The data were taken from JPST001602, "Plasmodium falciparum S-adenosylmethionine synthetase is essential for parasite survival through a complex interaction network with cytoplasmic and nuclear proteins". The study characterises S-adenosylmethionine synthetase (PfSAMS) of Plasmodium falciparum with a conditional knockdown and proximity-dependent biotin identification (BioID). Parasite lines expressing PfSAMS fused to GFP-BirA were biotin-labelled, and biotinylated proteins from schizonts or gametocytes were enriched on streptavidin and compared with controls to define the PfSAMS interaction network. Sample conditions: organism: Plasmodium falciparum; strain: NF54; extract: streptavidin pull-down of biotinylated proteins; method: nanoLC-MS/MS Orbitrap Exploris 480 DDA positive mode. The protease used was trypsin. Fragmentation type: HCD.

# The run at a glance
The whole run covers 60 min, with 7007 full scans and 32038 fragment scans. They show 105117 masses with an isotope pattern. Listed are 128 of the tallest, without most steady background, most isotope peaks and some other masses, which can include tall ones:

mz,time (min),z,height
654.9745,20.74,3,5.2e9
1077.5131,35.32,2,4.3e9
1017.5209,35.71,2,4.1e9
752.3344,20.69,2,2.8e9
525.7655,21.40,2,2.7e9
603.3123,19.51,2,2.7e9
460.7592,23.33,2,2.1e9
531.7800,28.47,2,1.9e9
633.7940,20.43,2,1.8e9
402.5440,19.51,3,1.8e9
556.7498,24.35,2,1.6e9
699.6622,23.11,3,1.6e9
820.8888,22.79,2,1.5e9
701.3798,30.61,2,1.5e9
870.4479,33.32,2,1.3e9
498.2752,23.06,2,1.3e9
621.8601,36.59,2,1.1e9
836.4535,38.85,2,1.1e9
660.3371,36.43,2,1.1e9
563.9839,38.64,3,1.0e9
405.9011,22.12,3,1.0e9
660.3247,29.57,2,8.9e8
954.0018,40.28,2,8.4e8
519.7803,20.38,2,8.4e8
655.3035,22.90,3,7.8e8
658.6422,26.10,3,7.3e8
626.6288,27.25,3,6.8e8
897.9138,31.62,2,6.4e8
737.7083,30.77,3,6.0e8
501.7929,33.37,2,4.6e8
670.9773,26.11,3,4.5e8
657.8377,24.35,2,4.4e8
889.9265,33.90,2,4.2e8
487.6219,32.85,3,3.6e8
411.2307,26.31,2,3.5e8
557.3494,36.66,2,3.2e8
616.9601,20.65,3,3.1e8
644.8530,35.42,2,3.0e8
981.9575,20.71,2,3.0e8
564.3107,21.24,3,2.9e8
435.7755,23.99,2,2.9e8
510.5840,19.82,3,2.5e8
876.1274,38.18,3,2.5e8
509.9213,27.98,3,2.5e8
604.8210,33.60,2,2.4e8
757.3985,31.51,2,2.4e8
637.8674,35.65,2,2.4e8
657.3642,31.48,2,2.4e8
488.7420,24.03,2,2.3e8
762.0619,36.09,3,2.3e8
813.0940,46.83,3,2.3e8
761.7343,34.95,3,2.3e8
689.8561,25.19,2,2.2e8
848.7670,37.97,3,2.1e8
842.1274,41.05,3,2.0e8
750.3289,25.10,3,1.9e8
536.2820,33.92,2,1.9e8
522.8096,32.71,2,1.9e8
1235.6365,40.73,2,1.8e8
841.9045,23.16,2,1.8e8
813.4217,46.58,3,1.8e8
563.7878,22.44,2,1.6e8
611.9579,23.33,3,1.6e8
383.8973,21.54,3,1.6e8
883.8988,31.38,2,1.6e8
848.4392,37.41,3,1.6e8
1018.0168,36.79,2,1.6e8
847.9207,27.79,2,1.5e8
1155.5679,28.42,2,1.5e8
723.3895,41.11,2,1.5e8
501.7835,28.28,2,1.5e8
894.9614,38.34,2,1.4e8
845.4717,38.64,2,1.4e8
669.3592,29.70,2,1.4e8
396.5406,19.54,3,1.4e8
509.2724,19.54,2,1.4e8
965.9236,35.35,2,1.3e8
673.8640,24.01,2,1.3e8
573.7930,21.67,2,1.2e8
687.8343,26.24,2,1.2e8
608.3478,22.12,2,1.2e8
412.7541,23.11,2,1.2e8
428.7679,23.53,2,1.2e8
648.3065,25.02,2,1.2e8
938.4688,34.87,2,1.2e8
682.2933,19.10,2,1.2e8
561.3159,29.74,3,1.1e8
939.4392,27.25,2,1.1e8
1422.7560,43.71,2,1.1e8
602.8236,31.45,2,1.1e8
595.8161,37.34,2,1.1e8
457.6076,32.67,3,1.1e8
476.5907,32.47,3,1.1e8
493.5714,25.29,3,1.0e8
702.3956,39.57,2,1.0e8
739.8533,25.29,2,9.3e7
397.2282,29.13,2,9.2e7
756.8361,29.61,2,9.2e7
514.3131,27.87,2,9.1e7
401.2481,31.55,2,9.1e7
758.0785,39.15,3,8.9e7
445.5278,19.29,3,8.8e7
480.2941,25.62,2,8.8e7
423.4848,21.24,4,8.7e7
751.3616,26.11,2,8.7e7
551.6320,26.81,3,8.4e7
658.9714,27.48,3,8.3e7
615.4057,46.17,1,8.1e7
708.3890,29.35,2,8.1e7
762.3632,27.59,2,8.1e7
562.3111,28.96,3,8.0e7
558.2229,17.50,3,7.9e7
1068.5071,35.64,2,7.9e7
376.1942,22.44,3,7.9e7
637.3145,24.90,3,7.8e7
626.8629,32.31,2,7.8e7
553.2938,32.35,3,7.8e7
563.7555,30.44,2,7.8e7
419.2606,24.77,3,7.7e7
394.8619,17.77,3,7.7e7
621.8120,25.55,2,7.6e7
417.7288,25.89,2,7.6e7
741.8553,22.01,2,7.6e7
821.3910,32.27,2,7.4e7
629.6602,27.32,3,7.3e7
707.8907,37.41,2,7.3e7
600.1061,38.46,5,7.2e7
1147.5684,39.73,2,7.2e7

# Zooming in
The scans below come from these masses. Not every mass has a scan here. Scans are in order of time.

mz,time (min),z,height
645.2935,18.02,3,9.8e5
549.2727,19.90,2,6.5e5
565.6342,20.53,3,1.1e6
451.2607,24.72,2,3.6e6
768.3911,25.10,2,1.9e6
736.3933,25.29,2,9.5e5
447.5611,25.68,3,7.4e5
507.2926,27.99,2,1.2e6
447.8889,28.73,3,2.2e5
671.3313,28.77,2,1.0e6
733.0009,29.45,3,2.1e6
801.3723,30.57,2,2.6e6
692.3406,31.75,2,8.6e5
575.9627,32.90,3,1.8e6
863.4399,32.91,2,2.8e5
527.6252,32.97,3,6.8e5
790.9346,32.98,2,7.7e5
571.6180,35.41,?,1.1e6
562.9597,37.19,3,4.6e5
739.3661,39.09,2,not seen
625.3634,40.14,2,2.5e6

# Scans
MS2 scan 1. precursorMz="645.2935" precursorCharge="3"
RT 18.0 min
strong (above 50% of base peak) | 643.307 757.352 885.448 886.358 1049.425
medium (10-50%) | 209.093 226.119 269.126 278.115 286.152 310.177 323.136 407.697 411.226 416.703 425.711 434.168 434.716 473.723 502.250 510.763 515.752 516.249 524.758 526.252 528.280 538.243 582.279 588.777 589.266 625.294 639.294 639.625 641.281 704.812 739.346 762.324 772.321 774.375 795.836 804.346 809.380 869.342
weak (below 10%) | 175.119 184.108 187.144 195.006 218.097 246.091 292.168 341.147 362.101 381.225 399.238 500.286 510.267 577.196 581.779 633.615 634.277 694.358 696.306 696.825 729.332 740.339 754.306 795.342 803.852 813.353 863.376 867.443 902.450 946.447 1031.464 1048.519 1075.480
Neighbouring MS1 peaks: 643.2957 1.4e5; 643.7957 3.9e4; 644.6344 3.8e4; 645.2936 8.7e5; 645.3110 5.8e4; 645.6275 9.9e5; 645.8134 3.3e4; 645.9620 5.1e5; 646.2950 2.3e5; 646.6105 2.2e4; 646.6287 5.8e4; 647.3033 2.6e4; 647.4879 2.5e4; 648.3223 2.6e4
Best match: ERIEDNKYNMDDTYK (99%)
Annotation:
y2 +YK	310.18
y3 +T	411.23
y4 +D	526.25
y5 +D	641.28
y6 +M	772.32
y7 +N	886.36
y8 +Y	1049.43
y9^2 +K	589.27
b2 +ER	286.15
b3 +I	399.24
b4 +E	528.28
b5 +D	643.31
b6 +N	757.35
b7 +K	885.45
b8 +Y	1048.52
b8^2	524.76
b9^2 +N	581.78
b11^2 +MD	704.81
b12^2 +D	762.32
y2-H2O	292.17
y6-H2O	754.31
y7-NH3	869.34
b2-NH3	269.13
b3-H2O	381.23
b4-H2O	510.27
b5-H2O	625.29
b6-H2O	739.35
b7-H2O	867.44
b7-NH3^2	434.72
b8-H2O^2	515.75
b8-NH3^2	516.25
b11-NH3^2	696.31
b13-H2O^2	803.85
b13-NH3^2	804.35
a4	500.29
parent-H2O^3	639.29
parent-NH3^3	639.63
internal-NM-CO	218.10
internal-NM	246.09
internal-YN	278.12
internal-MDD	362.10
Another precursor seems to contribute: ITEHDINEYR/2 at m/z 645.31, with y1 175.12, y5 694.36, y6 809.38, y7 946.45, y8 1075.48

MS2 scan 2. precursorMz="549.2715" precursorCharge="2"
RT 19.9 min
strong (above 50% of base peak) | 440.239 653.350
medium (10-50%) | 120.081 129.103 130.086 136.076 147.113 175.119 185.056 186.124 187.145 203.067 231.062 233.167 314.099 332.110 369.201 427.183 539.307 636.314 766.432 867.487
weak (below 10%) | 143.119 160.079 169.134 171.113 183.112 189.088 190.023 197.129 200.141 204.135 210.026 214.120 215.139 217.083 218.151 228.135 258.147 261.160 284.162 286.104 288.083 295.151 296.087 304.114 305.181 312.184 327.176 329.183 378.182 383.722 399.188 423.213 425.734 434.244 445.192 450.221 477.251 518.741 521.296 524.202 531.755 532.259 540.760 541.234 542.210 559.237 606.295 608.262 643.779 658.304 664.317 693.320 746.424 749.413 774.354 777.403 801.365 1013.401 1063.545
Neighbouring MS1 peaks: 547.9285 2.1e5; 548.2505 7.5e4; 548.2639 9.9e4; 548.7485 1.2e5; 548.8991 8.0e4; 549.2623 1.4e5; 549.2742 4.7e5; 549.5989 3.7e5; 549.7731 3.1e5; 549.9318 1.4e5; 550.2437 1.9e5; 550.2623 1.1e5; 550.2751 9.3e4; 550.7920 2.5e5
Best match: DDTLNVAGHR (99%)
Annotation:
y1 +R	175.12
y3 +GH	369.20
y4 +A	440.24
y5 +V	539.31
y6 +N	653.35
y6^2	327.18
y7 +L	766.43
y7^2	383.72
y8 +T	867.49
y8^2	434.24
b2 +DD	231.06
b3 +T	332.11
b4 +L	445.19
b5 +N	559.24
b6 +V	658.30
y2-NH3	295.15
y4-NH3	423.21
y7-NH3	749.41
y8-NH3^2	425.73
b3-H2O	314.10
b4-H2O	427.18
b5-NH3	542.21
a2	203.07
a3	304.11
parent-NH3^2	540.76
internal-VA-CO	143.12
internal-VA	171.11
internal-NV-CO	186.12
internal-TL-CO	187.15
internal-DT-CO	189.09
internal-TL-H2O	197.13
internal-LN-CO	200.14
internal-NV	214.12
internal-TL	215.14
internal-DT	217.08
internal-LN	228.14
internal-TLN	329.18

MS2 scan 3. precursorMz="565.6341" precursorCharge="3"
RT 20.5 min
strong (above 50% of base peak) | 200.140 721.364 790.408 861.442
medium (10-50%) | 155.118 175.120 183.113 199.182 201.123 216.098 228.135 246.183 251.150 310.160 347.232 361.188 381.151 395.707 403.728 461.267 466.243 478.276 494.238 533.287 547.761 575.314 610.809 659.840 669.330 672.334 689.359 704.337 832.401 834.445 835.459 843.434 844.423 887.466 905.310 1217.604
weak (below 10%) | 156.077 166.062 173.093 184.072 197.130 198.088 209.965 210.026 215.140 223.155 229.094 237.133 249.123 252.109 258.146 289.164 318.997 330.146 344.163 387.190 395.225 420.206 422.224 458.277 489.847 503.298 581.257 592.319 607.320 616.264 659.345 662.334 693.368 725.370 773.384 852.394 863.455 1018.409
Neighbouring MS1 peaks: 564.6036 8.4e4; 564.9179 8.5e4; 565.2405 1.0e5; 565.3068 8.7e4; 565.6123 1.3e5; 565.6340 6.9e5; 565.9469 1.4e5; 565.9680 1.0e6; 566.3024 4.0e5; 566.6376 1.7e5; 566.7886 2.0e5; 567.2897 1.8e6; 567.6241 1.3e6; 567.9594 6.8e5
Best match: NLIHNEIATNNNTVK (99%)
Annotation:
y2 +VK	246.18
y3 +T	347.23
y4 +N	461.27
y5 +N	575.31
y6 +N	689.36
y7 +T	790.41
y7^2	395.71
y8 +A	861.44
y11 +NEI	1217.60
b2 +NL	228.14
b4 +IH	478.28
b5 +N	592.32
b6 +E	721.36
b6^2	361.19
b7 +I	834.45
b13^2	725.37
y6-NH3	672.33
y7-NH3	773.38
y7-NH3^2	387.19
y8-H2O	843.43
y8-NH3	844.42
y8-H2O^2	422.22
y12-NH3^2	669.33
b6-NH3	704.34
b8-H2O	887.47
a2	200.14
a6	693.37
internal-AT	173.09
internal-TV-H2O	183.11
internal-TN-H2O	198.09
internal-TV	201.12
internal-TN	216.10
internal-IH-CO	223.16
internal-NN	229.09
internal-IH	251.15
internal-HN	252.11
internal-HNE	381.15
internal-IHNE	494.24

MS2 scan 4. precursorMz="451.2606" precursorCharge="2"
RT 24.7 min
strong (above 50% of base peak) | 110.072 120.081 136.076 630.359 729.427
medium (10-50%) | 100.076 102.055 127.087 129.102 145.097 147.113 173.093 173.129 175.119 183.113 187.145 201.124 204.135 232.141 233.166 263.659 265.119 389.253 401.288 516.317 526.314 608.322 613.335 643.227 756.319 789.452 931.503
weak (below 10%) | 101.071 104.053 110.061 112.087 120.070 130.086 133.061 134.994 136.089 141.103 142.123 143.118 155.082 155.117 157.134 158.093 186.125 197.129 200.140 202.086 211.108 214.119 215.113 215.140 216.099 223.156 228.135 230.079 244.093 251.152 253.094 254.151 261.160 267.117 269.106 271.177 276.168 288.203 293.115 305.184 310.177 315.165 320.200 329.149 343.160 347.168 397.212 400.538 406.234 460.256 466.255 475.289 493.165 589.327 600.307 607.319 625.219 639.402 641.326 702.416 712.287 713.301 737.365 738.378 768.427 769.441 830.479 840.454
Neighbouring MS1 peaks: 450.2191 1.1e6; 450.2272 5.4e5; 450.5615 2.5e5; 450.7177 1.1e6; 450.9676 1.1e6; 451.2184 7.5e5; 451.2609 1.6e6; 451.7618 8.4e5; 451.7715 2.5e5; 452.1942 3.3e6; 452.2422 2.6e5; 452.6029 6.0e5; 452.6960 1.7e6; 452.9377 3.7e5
Best match: ATVNDILR (99%)
Annotation:
y1 +R	175.12
y2 +L	288.20
y3 +I	401.29
y4 +D	516.32
y5 +N	630.36
y6 +V	729.43
y7 +T	830.48
b2 +AT	173.09
y1-NH3	158.09
y2-NH3	271.18
y5-NH3	613.34
b2-H2O	155.08
b3-H2O	254.15
a2	145.10
internal-TVN	315.17
internal-VND	329.15
internal-NDI	343.16
imm R-NH3	112.09

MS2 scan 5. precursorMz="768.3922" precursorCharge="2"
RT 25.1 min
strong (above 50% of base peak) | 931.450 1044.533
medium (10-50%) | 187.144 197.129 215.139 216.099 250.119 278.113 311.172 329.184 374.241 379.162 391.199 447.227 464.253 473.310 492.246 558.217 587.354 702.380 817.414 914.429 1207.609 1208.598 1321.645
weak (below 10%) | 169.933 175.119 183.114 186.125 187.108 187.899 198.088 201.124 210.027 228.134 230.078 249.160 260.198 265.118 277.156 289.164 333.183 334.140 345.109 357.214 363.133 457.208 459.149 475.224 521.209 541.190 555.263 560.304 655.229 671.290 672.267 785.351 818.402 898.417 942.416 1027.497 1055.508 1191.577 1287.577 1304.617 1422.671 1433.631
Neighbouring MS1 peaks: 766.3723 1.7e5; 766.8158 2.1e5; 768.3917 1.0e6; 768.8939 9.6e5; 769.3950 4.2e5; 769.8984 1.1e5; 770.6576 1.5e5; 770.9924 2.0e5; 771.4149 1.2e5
Best match: ITNYINDDNVNIK (99%)
Annotation:
y2 +IK	260.20
y3 +N	374.24
y4 +V	473.31
y5 +N	587.35
y6 +D	702.38
y7 +D	817.41
y8 +N	931.45
y9 +I	1044.53
y10 +Y	1207.61
y11 +N	1321.65
b2 +IT	215.14
b3 +N	329.18
b4 +Y	492.25
y3-NH3	357.21
y8-NH3	914.43
y11-NH3	1304.62
b2-H2O	197.13
b3-H2O	311.17
b4-NH3	475.22
a2	187.14
a4	464.25
internal-TN-H2O	198.09
internal-TN	216.10
internal-IN	228.13
internal-ND	230.08
internal-YI-CO	249.16
internal-NY-CO	250.12
internal-YI	277.16
internal-NY	278.11
internal-TNY	379.16
internal-NYI	391.20
internal-NDDN	459.15

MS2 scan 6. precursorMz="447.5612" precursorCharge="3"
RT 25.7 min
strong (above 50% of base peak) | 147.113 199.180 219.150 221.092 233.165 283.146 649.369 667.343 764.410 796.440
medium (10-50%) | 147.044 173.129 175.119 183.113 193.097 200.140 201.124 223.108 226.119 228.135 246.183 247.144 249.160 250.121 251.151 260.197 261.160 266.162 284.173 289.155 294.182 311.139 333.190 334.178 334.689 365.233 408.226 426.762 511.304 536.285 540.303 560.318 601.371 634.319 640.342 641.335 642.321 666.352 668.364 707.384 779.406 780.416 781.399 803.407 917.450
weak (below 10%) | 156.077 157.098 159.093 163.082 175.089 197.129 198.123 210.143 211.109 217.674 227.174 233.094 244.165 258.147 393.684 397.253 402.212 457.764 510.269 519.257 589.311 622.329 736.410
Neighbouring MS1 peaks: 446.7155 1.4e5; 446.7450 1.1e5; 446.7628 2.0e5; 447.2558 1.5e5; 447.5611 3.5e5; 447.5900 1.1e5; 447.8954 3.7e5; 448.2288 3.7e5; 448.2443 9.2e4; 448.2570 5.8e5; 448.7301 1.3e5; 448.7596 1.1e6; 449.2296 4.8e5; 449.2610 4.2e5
Best match: YFLNYENIHK (99%)
Annotation:
y1 +K	147.11
y2 +H	284.17
y3 +I	397.25
y4 +N	511.30
y5 +E	640.34
y6 +Y	803.41
y6^2	402.21
y7 +N	917.45
y9^2 +FL	589.31
b2 +YF	311.14
y2-H2O	266.16
y5-H2O	622.33
a2	283.15
Another precursor seems to contribute: MGFNIGTR/2 at m/z 448.23, with y1 175.12, y3 333.19, y5 560.32, y6 707.38, y7 764.41

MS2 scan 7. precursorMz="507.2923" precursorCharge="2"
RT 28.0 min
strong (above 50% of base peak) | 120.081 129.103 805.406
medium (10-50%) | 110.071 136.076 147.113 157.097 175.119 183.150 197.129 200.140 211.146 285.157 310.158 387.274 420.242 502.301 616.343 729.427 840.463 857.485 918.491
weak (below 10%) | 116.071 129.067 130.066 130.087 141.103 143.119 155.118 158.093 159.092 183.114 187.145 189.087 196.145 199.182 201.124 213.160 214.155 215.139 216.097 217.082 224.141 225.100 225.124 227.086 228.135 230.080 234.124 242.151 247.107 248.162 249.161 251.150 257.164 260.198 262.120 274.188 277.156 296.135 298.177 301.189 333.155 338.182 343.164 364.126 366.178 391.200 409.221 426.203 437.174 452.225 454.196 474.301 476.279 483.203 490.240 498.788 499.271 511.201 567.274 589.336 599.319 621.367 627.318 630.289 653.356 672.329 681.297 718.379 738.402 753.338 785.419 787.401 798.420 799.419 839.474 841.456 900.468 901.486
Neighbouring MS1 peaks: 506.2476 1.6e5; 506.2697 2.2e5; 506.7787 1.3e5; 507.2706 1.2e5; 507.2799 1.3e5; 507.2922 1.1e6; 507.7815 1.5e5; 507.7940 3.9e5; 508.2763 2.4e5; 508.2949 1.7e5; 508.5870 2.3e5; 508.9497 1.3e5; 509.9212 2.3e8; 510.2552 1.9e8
Best match: GVQLNDLVR (99%)
Annotation:
y1 +R	175.12
y2 +V	274.19
y3 +L	387.27
y4 +D	502.30
y5 +N	616.34
y6 +L	729.43
y7 +Q	857.49
b2 +GV	157.10
b3 +Q	285.16
b6 +LND	627.32
y1-NH3	158.09
y5-NH3	599.32
y7-NH3	840.46
y7-H2O^2	420.24
a2	129.10
a3	257.16
internal-VQ-CO	200.14
internal-LV	213.16
internal-QL-CO	214.16
internal-VQ	228.14
internal-ND	230.08
internal-QL	242.15
internal-LND	343.16

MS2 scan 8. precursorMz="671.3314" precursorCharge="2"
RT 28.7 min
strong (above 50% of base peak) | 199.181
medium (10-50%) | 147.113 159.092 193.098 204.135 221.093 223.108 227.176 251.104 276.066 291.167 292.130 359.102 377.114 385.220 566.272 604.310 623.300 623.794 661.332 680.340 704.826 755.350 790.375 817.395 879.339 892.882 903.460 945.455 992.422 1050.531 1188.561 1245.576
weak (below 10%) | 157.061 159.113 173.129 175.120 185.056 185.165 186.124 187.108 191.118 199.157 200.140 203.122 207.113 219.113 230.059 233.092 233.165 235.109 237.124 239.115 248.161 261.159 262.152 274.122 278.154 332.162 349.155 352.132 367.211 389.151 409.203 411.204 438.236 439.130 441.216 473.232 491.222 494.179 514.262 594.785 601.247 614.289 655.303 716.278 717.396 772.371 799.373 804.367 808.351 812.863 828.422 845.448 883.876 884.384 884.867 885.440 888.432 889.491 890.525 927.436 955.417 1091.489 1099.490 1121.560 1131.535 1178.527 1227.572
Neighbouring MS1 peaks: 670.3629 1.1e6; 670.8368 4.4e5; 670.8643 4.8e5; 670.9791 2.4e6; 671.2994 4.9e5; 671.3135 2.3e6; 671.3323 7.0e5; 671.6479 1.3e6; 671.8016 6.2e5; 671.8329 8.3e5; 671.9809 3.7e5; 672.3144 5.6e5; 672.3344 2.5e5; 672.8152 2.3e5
Best match: GYAFIEFEHTK (99%)
Annotation:
y1 +K	147.11
y2 +T	248.16
y3 +H	385.22
y4 +E	514.26
y5 +F	661.33
y6 +E	790.38
y7 +I	903.46
y8 +F	1050.53
y9 +A	1121.56
b2 +GY	221.09
b3 +A	292.13
y3-H2O	367.21
y6-H2O	772.37
y7-H2O	885.44
b3-H2O	274.12
a2	193.10
Another precursor seems to contribute: IIC(+57.02)DTYGGWGAHGGGAFSGK/3 at m/z 670.98, with y2 204.14, b2 227.18, y3 291.17, y4 438.24, y8 680.34, y9 817.40, y10 888.43, y11 945.46, y12 1131.54, y13 1188.56, y14 1245.58

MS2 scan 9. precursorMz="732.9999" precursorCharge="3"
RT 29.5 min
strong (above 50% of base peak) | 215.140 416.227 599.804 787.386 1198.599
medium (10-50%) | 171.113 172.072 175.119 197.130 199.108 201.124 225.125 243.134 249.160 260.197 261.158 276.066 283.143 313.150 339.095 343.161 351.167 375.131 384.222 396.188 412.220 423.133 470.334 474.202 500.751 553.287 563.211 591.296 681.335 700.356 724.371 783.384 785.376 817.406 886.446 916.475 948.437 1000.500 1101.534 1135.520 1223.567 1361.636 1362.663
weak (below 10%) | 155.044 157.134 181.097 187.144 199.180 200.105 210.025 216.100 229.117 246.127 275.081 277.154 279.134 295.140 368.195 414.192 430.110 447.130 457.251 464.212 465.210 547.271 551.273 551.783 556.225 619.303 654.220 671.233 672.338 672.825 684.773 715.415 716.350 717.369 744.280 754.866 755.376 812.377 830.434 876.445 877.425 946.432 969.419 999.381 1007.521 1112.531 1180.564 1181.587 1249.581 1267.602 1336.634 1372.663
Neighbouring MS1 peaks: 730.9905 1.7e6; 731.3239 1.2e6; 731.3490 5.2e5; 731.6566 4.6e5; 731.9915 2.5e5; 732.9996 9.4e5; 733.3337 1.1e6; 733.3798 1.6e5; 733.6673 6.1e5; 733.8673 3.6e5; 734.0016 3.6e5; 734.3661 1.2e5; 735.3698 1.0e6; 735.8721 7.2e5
Best match: ELGNC(+57.02)DFYPTNVSFHPSGR (99%)
Annotation:
y1 +R	175.12
y4 +PSG	416.23
y5 +H	553.29
y6 +F	700.36
y7 +S	787.39
y8 +V	886.45
y9 +N	1000.50
y9^2	500.75
y10 +T	1101.53
y10^2	551.27
y11 +P	1198.60
y11^2	599.80
y12 +Y	1361.64
y12^2	681.34
y13^2 +F	754.87
y14^2 +D	812.38
b2 +EL	243.13
b4 +GN	414.19
b8	999.38
y4-NH3^2	200.11
y11-H2O	1180.56
y11-NH3	1181.59
y11-NH3^2	591.30
y12-H2O^2	672.34
y12-NH3^2	672.83
y17-NH3^2	969.42
b2-H2O	225.13
b4-H2O	396.19
b5-H2O	556.23
b6-H2O	671.23
a2	215.14
internal-LG	171.11
internal-GN	172.07
internal-PT-H2O	181.10
internal-PT	199.11
internal-NC(+57.02)	275.08
internal-C(+57.02)D	276.07
internal-PTN-H2O	295.14
internal-PTN	313.15
internal-PTNV	412.22
internal-C(+57.02)DF	423.13
internal-GNC(+57.02)D	447.13

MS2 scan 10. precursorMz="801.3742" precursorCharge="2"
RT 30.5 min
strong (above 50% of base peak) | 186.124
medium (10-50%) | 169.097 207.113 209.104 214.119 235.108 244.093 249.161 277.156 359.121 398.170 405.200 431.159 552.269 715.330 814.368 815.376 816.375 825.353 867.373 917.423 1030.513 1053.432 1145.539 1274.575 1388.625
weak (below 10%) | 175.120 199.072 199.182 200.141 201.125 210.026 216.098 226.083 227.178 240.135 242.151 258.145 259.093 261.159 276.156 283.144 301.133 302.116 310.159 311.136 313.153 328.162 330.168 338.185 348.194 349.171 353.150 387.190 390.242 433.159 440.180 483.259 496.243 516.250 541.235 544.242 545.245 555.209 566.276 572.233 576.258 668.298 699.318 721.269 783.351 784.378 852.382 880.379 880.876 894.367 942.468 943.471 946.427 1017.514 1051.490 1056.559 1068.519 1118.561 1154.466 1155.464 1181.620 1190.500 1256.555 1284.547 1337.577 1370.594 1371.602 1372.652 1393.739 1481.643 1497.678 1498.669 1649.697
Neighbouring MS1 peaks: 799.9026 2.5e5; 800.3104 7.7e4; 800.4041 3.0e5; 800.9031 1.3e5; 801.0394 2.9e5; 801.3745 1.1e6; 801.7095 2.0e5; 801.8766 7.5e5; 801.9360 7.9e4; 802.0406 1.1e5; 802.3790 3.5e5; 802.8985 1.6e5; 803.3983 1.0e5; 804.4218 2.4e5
Best match: NVNEDITTYFEEK (99%)
Annotation:
y2 +EK	276.16
y3 +E	405.20
y4 +F	552.27
y5 +Y	715.33
y6 +T	816.38
y7 +T	917.42
y8 +I	1030.51
y9 +D	1145.54
y10 +E	1274.58
y11 +N	1388.63
b2 +NV	214.12
b3 +N	328.16
b5 +ED	572.23
y2-H2O	258.15
y3-H2O	387.19
y11-NH3	1371.60
b3-NH3	311.14
b4-NH3	440.18
b5-NH3	555.21
a2	186.12
internal-NE-CO	216.10
internal-NE-H2O	226.08
internal-NE	244.09
internal-EE	259.09
internal-DIT	330.17
internal-NED	359.12

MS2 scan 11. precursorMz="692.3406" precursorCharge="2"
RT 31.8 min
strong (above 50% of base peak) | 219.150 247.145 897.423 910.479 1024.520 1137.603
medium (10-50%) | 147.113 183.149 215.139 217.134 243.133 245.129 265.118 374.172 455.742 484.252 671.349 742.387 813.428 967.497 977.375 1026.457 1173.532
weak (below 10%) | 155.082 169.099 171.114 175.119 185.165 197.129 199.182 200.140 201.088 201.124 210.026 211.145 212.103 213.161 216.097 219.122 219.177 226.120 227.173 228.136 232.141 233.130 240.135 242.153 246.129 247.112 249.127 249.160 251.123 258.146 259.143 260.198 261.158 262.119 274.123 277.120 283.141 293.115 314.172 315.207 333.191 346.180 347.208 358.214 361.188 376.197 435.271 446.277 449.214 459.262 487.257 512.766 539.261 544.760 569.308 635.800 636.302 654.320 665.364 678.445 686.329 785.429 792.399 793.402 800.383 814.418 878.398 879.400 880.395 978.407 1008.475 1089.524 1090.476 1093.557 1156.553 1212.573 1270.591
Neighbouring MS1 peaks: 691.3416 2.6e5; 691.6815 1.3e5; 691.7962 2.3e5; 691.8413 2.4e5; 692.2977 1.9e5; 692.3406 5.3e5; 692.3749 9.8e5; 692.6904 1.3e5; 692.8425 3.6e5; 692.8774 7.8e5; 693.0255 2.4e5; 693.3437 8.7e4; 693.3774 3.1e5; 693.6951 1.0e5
Best match: LPFEPNFYSNR (99%)
Annotation:
y1 +R	175.12
y3 +SN	376.20
y4 +Y	539.26
y5 +F	686.33
y6 +N	800.38
y7 +P	897.42
y7^2	449.21
y8 +E	1026.46
y9 +F	1173.53
y10 +P	1270.59
y10^2	635.80
b2 +LP	211.15
b3 +F	358.21
b4 +E	487.26
b8	1008.48
y7-H2O	879.40
y7-NH3	880.40
a2	183.15
a4	459.26
y10^2 13C	636.30

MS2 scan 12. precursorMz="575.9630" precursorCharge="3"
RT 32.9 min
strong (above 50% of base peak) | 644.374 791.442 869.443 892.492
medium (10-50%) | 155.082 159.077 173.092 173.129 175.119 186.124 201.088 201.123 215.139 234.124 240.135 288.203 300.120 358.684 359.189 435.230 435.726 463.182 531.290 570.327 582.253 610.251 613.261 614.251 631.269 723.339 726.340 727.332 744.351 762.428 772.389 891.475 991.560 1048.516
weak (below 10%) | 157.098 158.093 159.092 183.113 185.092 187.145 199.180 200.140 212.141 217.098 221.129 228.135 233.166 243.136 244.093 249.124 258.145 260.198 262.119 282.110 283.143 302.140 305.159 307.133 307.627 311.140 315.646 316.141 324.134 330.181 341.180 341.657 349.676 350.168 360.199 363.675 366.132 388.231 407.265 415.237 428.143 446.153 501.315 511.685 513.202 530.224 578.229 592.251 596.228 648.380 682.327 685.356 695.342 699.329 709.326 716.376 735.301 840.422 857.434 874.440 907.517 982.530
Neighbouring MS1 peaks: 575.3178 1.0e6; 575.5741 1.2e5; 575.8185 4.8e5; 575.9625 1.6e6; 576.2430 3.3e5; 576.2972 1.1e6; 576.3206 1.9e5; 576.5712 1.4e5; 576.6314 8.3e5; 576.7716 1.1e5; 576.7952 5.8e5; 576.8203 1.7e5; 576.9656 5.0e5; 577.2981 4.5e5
Best match: GKDDNTLLPSDYFIK (99%)
Annotation:
y2 +IK	260.20
y3 +F	407.27
y4 +Y	570.33
y5 +D	685.36
y6 +S	772.39
y7 +P	869.44
y7^2	435.23
y8 +L	982.53
b2 +GK	186.12
b5 +DDN	530.22
b6 +T	631.27
b6^2	316.14
b7 +L	744.35
b8 +L	857.43
b3-H2O	283.14
b5-NH3	513.20
b6-H2O	613.26
b6-NH3	614.25
b6-H2O^2	307.13
b6-NH3^2	307.63
b7-H2O	726.34
b7-NH3	727.33
b7-H2O^2	363.68
b8-NH3	840.42
internal-PSD-H2O	282.11
internal-PSD	300.12
internal-SDY	366.13
internal-DDNT	446.15
internal-PSDY	463.18
internal-PSDYF	610.25
internal-PSDYFI	723.34
Another precursor seems to contribute: GTVTFLNELR/2 at m/z 575.32, with b2 159.08, y1 175.12, b3 258.15, y2 288.20, y4 531.29, y5 644.37, y6 791.44, y7 892.49, y8 991.56

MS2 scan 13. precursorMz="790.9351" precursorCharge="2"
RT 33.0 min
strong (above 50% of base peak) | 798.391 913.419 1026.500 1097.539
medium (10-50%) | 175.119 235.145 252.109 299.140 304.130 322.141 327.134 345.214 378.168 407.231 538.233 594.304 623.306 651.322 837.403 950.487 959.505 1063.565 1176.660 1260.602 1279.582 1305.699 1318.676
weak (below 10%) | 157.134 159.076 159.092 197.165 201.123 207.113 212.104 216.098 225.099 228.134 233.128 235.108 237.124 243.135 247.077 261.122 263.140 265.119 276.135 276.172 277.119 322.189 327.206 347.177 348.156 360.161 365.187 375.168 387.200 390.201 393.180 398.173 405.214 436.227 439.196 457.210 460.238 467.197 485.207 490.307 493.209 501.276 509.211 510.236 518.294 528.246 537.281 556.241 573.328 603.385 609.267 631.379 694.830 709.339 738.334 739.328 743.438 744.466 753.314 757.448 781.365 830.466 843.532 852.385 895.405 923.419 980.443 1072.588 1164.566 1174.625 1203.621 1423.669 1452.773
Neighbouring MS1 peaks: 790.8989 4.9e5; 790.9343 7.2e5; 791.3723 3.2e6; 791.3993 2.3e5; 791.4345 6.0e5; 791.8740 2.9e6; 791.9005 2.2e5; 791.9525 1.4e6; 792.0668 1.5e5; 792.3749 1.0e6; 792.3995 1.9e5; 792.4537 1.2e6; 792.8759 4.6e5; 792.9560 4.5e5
Best match: KFEIILVDSEPYK (99%)
Annotation:
y3 +PYK	407.23
y5 +SE	623.31
y6 +D	738.33
y7 +V	837.40
y8 +L	950.49
y9 +I	1063.57
y10 +I	1176.66
y11 +E	1305.70
y12 +F	1452.77
b2 +KF	276.17
b3 +E	405.21
b4 +I	518.29
b5 +I	631.38
b6 +L	744.47
b7 +V	843.53
b10 +DSE	1174.63
y3-NH3	390.20
b3-H2O	387.20
b4-NH3	501.28
a4	490.31
a5	603.39
Another precursor seems to contribute: GTYYAIDFGGTNFR/2 at m/z 791.37, with b2 159.08, y1 175.12, b3 322.14, y2 322.19, b4 485.21, y4 537.28, b5 556.24, y5 594.30, y6 651.32, y7 798.39, y8 913.42, y9 1026.50, y10 1097.54, y11 1260.60, y12 1423.67

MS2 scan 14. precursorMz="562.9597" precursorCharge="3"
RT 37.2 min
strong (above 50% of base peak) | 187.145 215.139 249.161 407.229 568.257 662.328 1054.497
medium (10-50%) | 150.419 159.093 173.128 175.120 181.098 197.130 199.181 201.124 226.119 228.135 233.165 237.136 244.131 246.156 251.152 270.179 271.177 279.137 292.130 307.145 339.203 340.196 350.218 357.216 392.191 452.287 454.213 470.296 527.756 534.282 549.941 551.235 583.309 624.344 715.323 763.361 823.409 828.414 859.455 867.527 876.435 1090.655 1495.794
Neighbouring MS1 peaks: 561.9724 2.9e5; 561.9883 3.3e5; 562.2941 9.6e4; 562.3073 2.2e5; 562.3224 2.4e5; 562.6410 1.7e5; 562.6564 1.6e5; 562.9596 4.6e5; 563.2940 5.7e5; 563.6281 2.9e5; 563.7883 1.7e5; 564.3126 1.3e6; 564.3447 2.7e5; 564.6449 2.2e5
Best match: YIDKLPELFNFC(+57.02)K (99%)
Annotation:
y2 +C(+57.02)K	307.15
y3 +F	454.21
y4 +N	568.26
y5 +F	715.32
y6 +L	828.41
y8 +PE	1054.50
y8^2	527.76
b7	859.46
y4-NH3	551.24
a2	249.16
internal-IDK	357.22
internal-IDKL	470.30

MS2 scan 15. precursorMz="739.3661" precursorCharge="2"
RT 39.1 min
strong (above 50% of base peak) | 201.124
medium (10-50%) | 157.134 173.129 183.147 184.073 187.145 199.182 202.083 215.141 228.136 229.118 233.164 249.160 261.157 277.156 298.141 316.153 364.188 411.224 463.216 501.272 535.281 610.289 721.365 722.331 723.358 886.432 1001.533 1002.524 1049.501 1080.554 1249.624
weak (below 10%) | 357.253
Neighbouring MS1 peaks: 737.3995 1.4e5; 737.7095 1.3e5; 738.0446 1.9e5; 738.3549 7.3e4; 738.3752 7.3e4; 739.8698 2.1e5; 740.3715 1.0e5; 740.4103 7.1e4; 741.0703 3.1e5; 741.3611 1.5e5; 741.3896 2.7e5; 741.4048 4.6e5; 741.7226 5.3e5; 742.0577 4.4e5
Best match: DISLYYIFSN(+0.98)NK (95%)
Annotation:
y2 +NK	261.16
y4 +SN(+0.98)	463.22
y5 +F	610.29
y6 +I	723.36
y7 +Y	886.43
y8 +Y	1049.50
y10 +SL	1249.62
b2 +DI	229.12
b3 +S	316.15
b3-H2O	298.14
b4-H2O	411.22
a2	201.12
internal-LY-CO	249.16
internal-LY	277.16
internal-SLY	364.19

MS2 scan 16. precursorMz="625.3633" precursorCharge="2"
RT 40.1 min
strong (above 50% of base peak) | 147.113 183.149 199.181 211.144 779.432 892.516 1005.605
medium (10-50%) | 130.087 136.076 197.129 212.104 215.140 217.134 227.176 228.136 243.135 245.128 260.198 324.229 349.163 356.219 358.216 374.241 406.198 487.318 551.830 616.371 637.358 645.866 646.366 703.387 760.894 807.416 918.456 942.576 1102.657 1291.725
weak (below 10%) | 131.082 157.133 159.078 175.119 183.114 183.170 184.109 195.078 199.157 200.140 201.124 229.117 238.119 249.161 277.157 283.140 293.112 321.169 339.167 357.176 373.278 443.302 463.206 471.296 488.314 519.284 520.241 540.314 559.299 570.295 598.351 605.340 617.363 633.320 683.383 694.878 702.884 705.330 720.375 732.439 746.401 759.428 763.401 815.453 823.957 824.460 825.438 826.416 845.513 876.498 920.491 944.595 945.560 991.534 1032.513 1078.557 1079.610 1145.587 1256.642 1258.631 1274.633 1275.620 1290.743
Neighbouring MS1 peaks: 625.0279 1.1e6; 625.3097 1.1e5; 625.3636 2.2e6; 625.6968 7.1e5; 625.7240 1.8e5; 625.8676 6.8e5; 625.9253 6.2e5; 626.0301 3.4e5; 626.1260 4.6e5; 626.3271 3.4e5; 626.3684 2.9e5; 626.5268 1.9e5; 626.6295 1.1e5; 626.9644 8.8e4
Best match: FPLLYEINLK (99%)
Annotation:
y1 +K	147.11
y2 +L	260.20
y3 +N	374.24
y4 +I	487.32
y5 +E	616.37
y6 +Y	779.43
y7 +L	892.52
y8 +L	1005.61
y9 +P	1102.66
y9^2	551.83
b2 +FP	245.13
b3 +L	358.22
b4 +L	471.30
b6 +YE	763.40
b7 +I	876.50
y1-NH3	130.09
y5-H2O	598.35
a2	217.13
a4	443.30
internal-PLL	324.23
internal-EIN-H2O	339.17
internal-EIN	357.18
internal-LYE	406.20
internal-LLYE	519.28
internal-YEIN	520.24
imm Y	136.08

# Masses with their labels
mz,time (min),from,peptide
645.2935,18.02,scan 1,ERIEDNKYNMDDTYK
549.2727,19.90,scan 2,DDTLNVAGHR
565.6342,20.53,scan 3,NLIHNEIATNNNTVK
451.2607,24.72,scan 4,ATVNDILR
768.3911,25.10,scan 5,ITNYINDDNVNIK
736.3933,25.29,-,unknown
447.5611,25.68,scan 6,YFLNYENIHK
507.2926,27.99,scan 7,GVQLNDLVR
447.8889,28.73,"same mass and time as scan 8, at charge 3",GYAFIEFEHTK
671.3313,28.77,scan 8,GYAFIEFEHTK
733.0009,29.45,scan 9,ELGNC(+57.02)DFYPTNVSFHPSGR
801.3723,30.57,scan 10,NVNEDITTYFEEK
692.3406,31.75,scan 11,LPFEPNFYSNR
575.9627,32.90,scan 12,GKDDNTLLPSDYFIK
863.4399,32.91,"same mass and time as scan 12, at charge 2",GKDDNTLLPSDYFIK
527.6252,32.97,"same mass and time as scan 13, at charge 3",KFEIILVDSEPYK
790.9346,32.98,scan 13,KFEIILVDSEPYK
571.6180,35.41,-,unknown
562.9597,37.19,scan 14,YIDKLPELFNFC(+57.02)K
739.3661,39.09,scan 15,DISLYYIFSN(+0.98)NK
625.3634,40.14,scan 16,FPLLYEINLK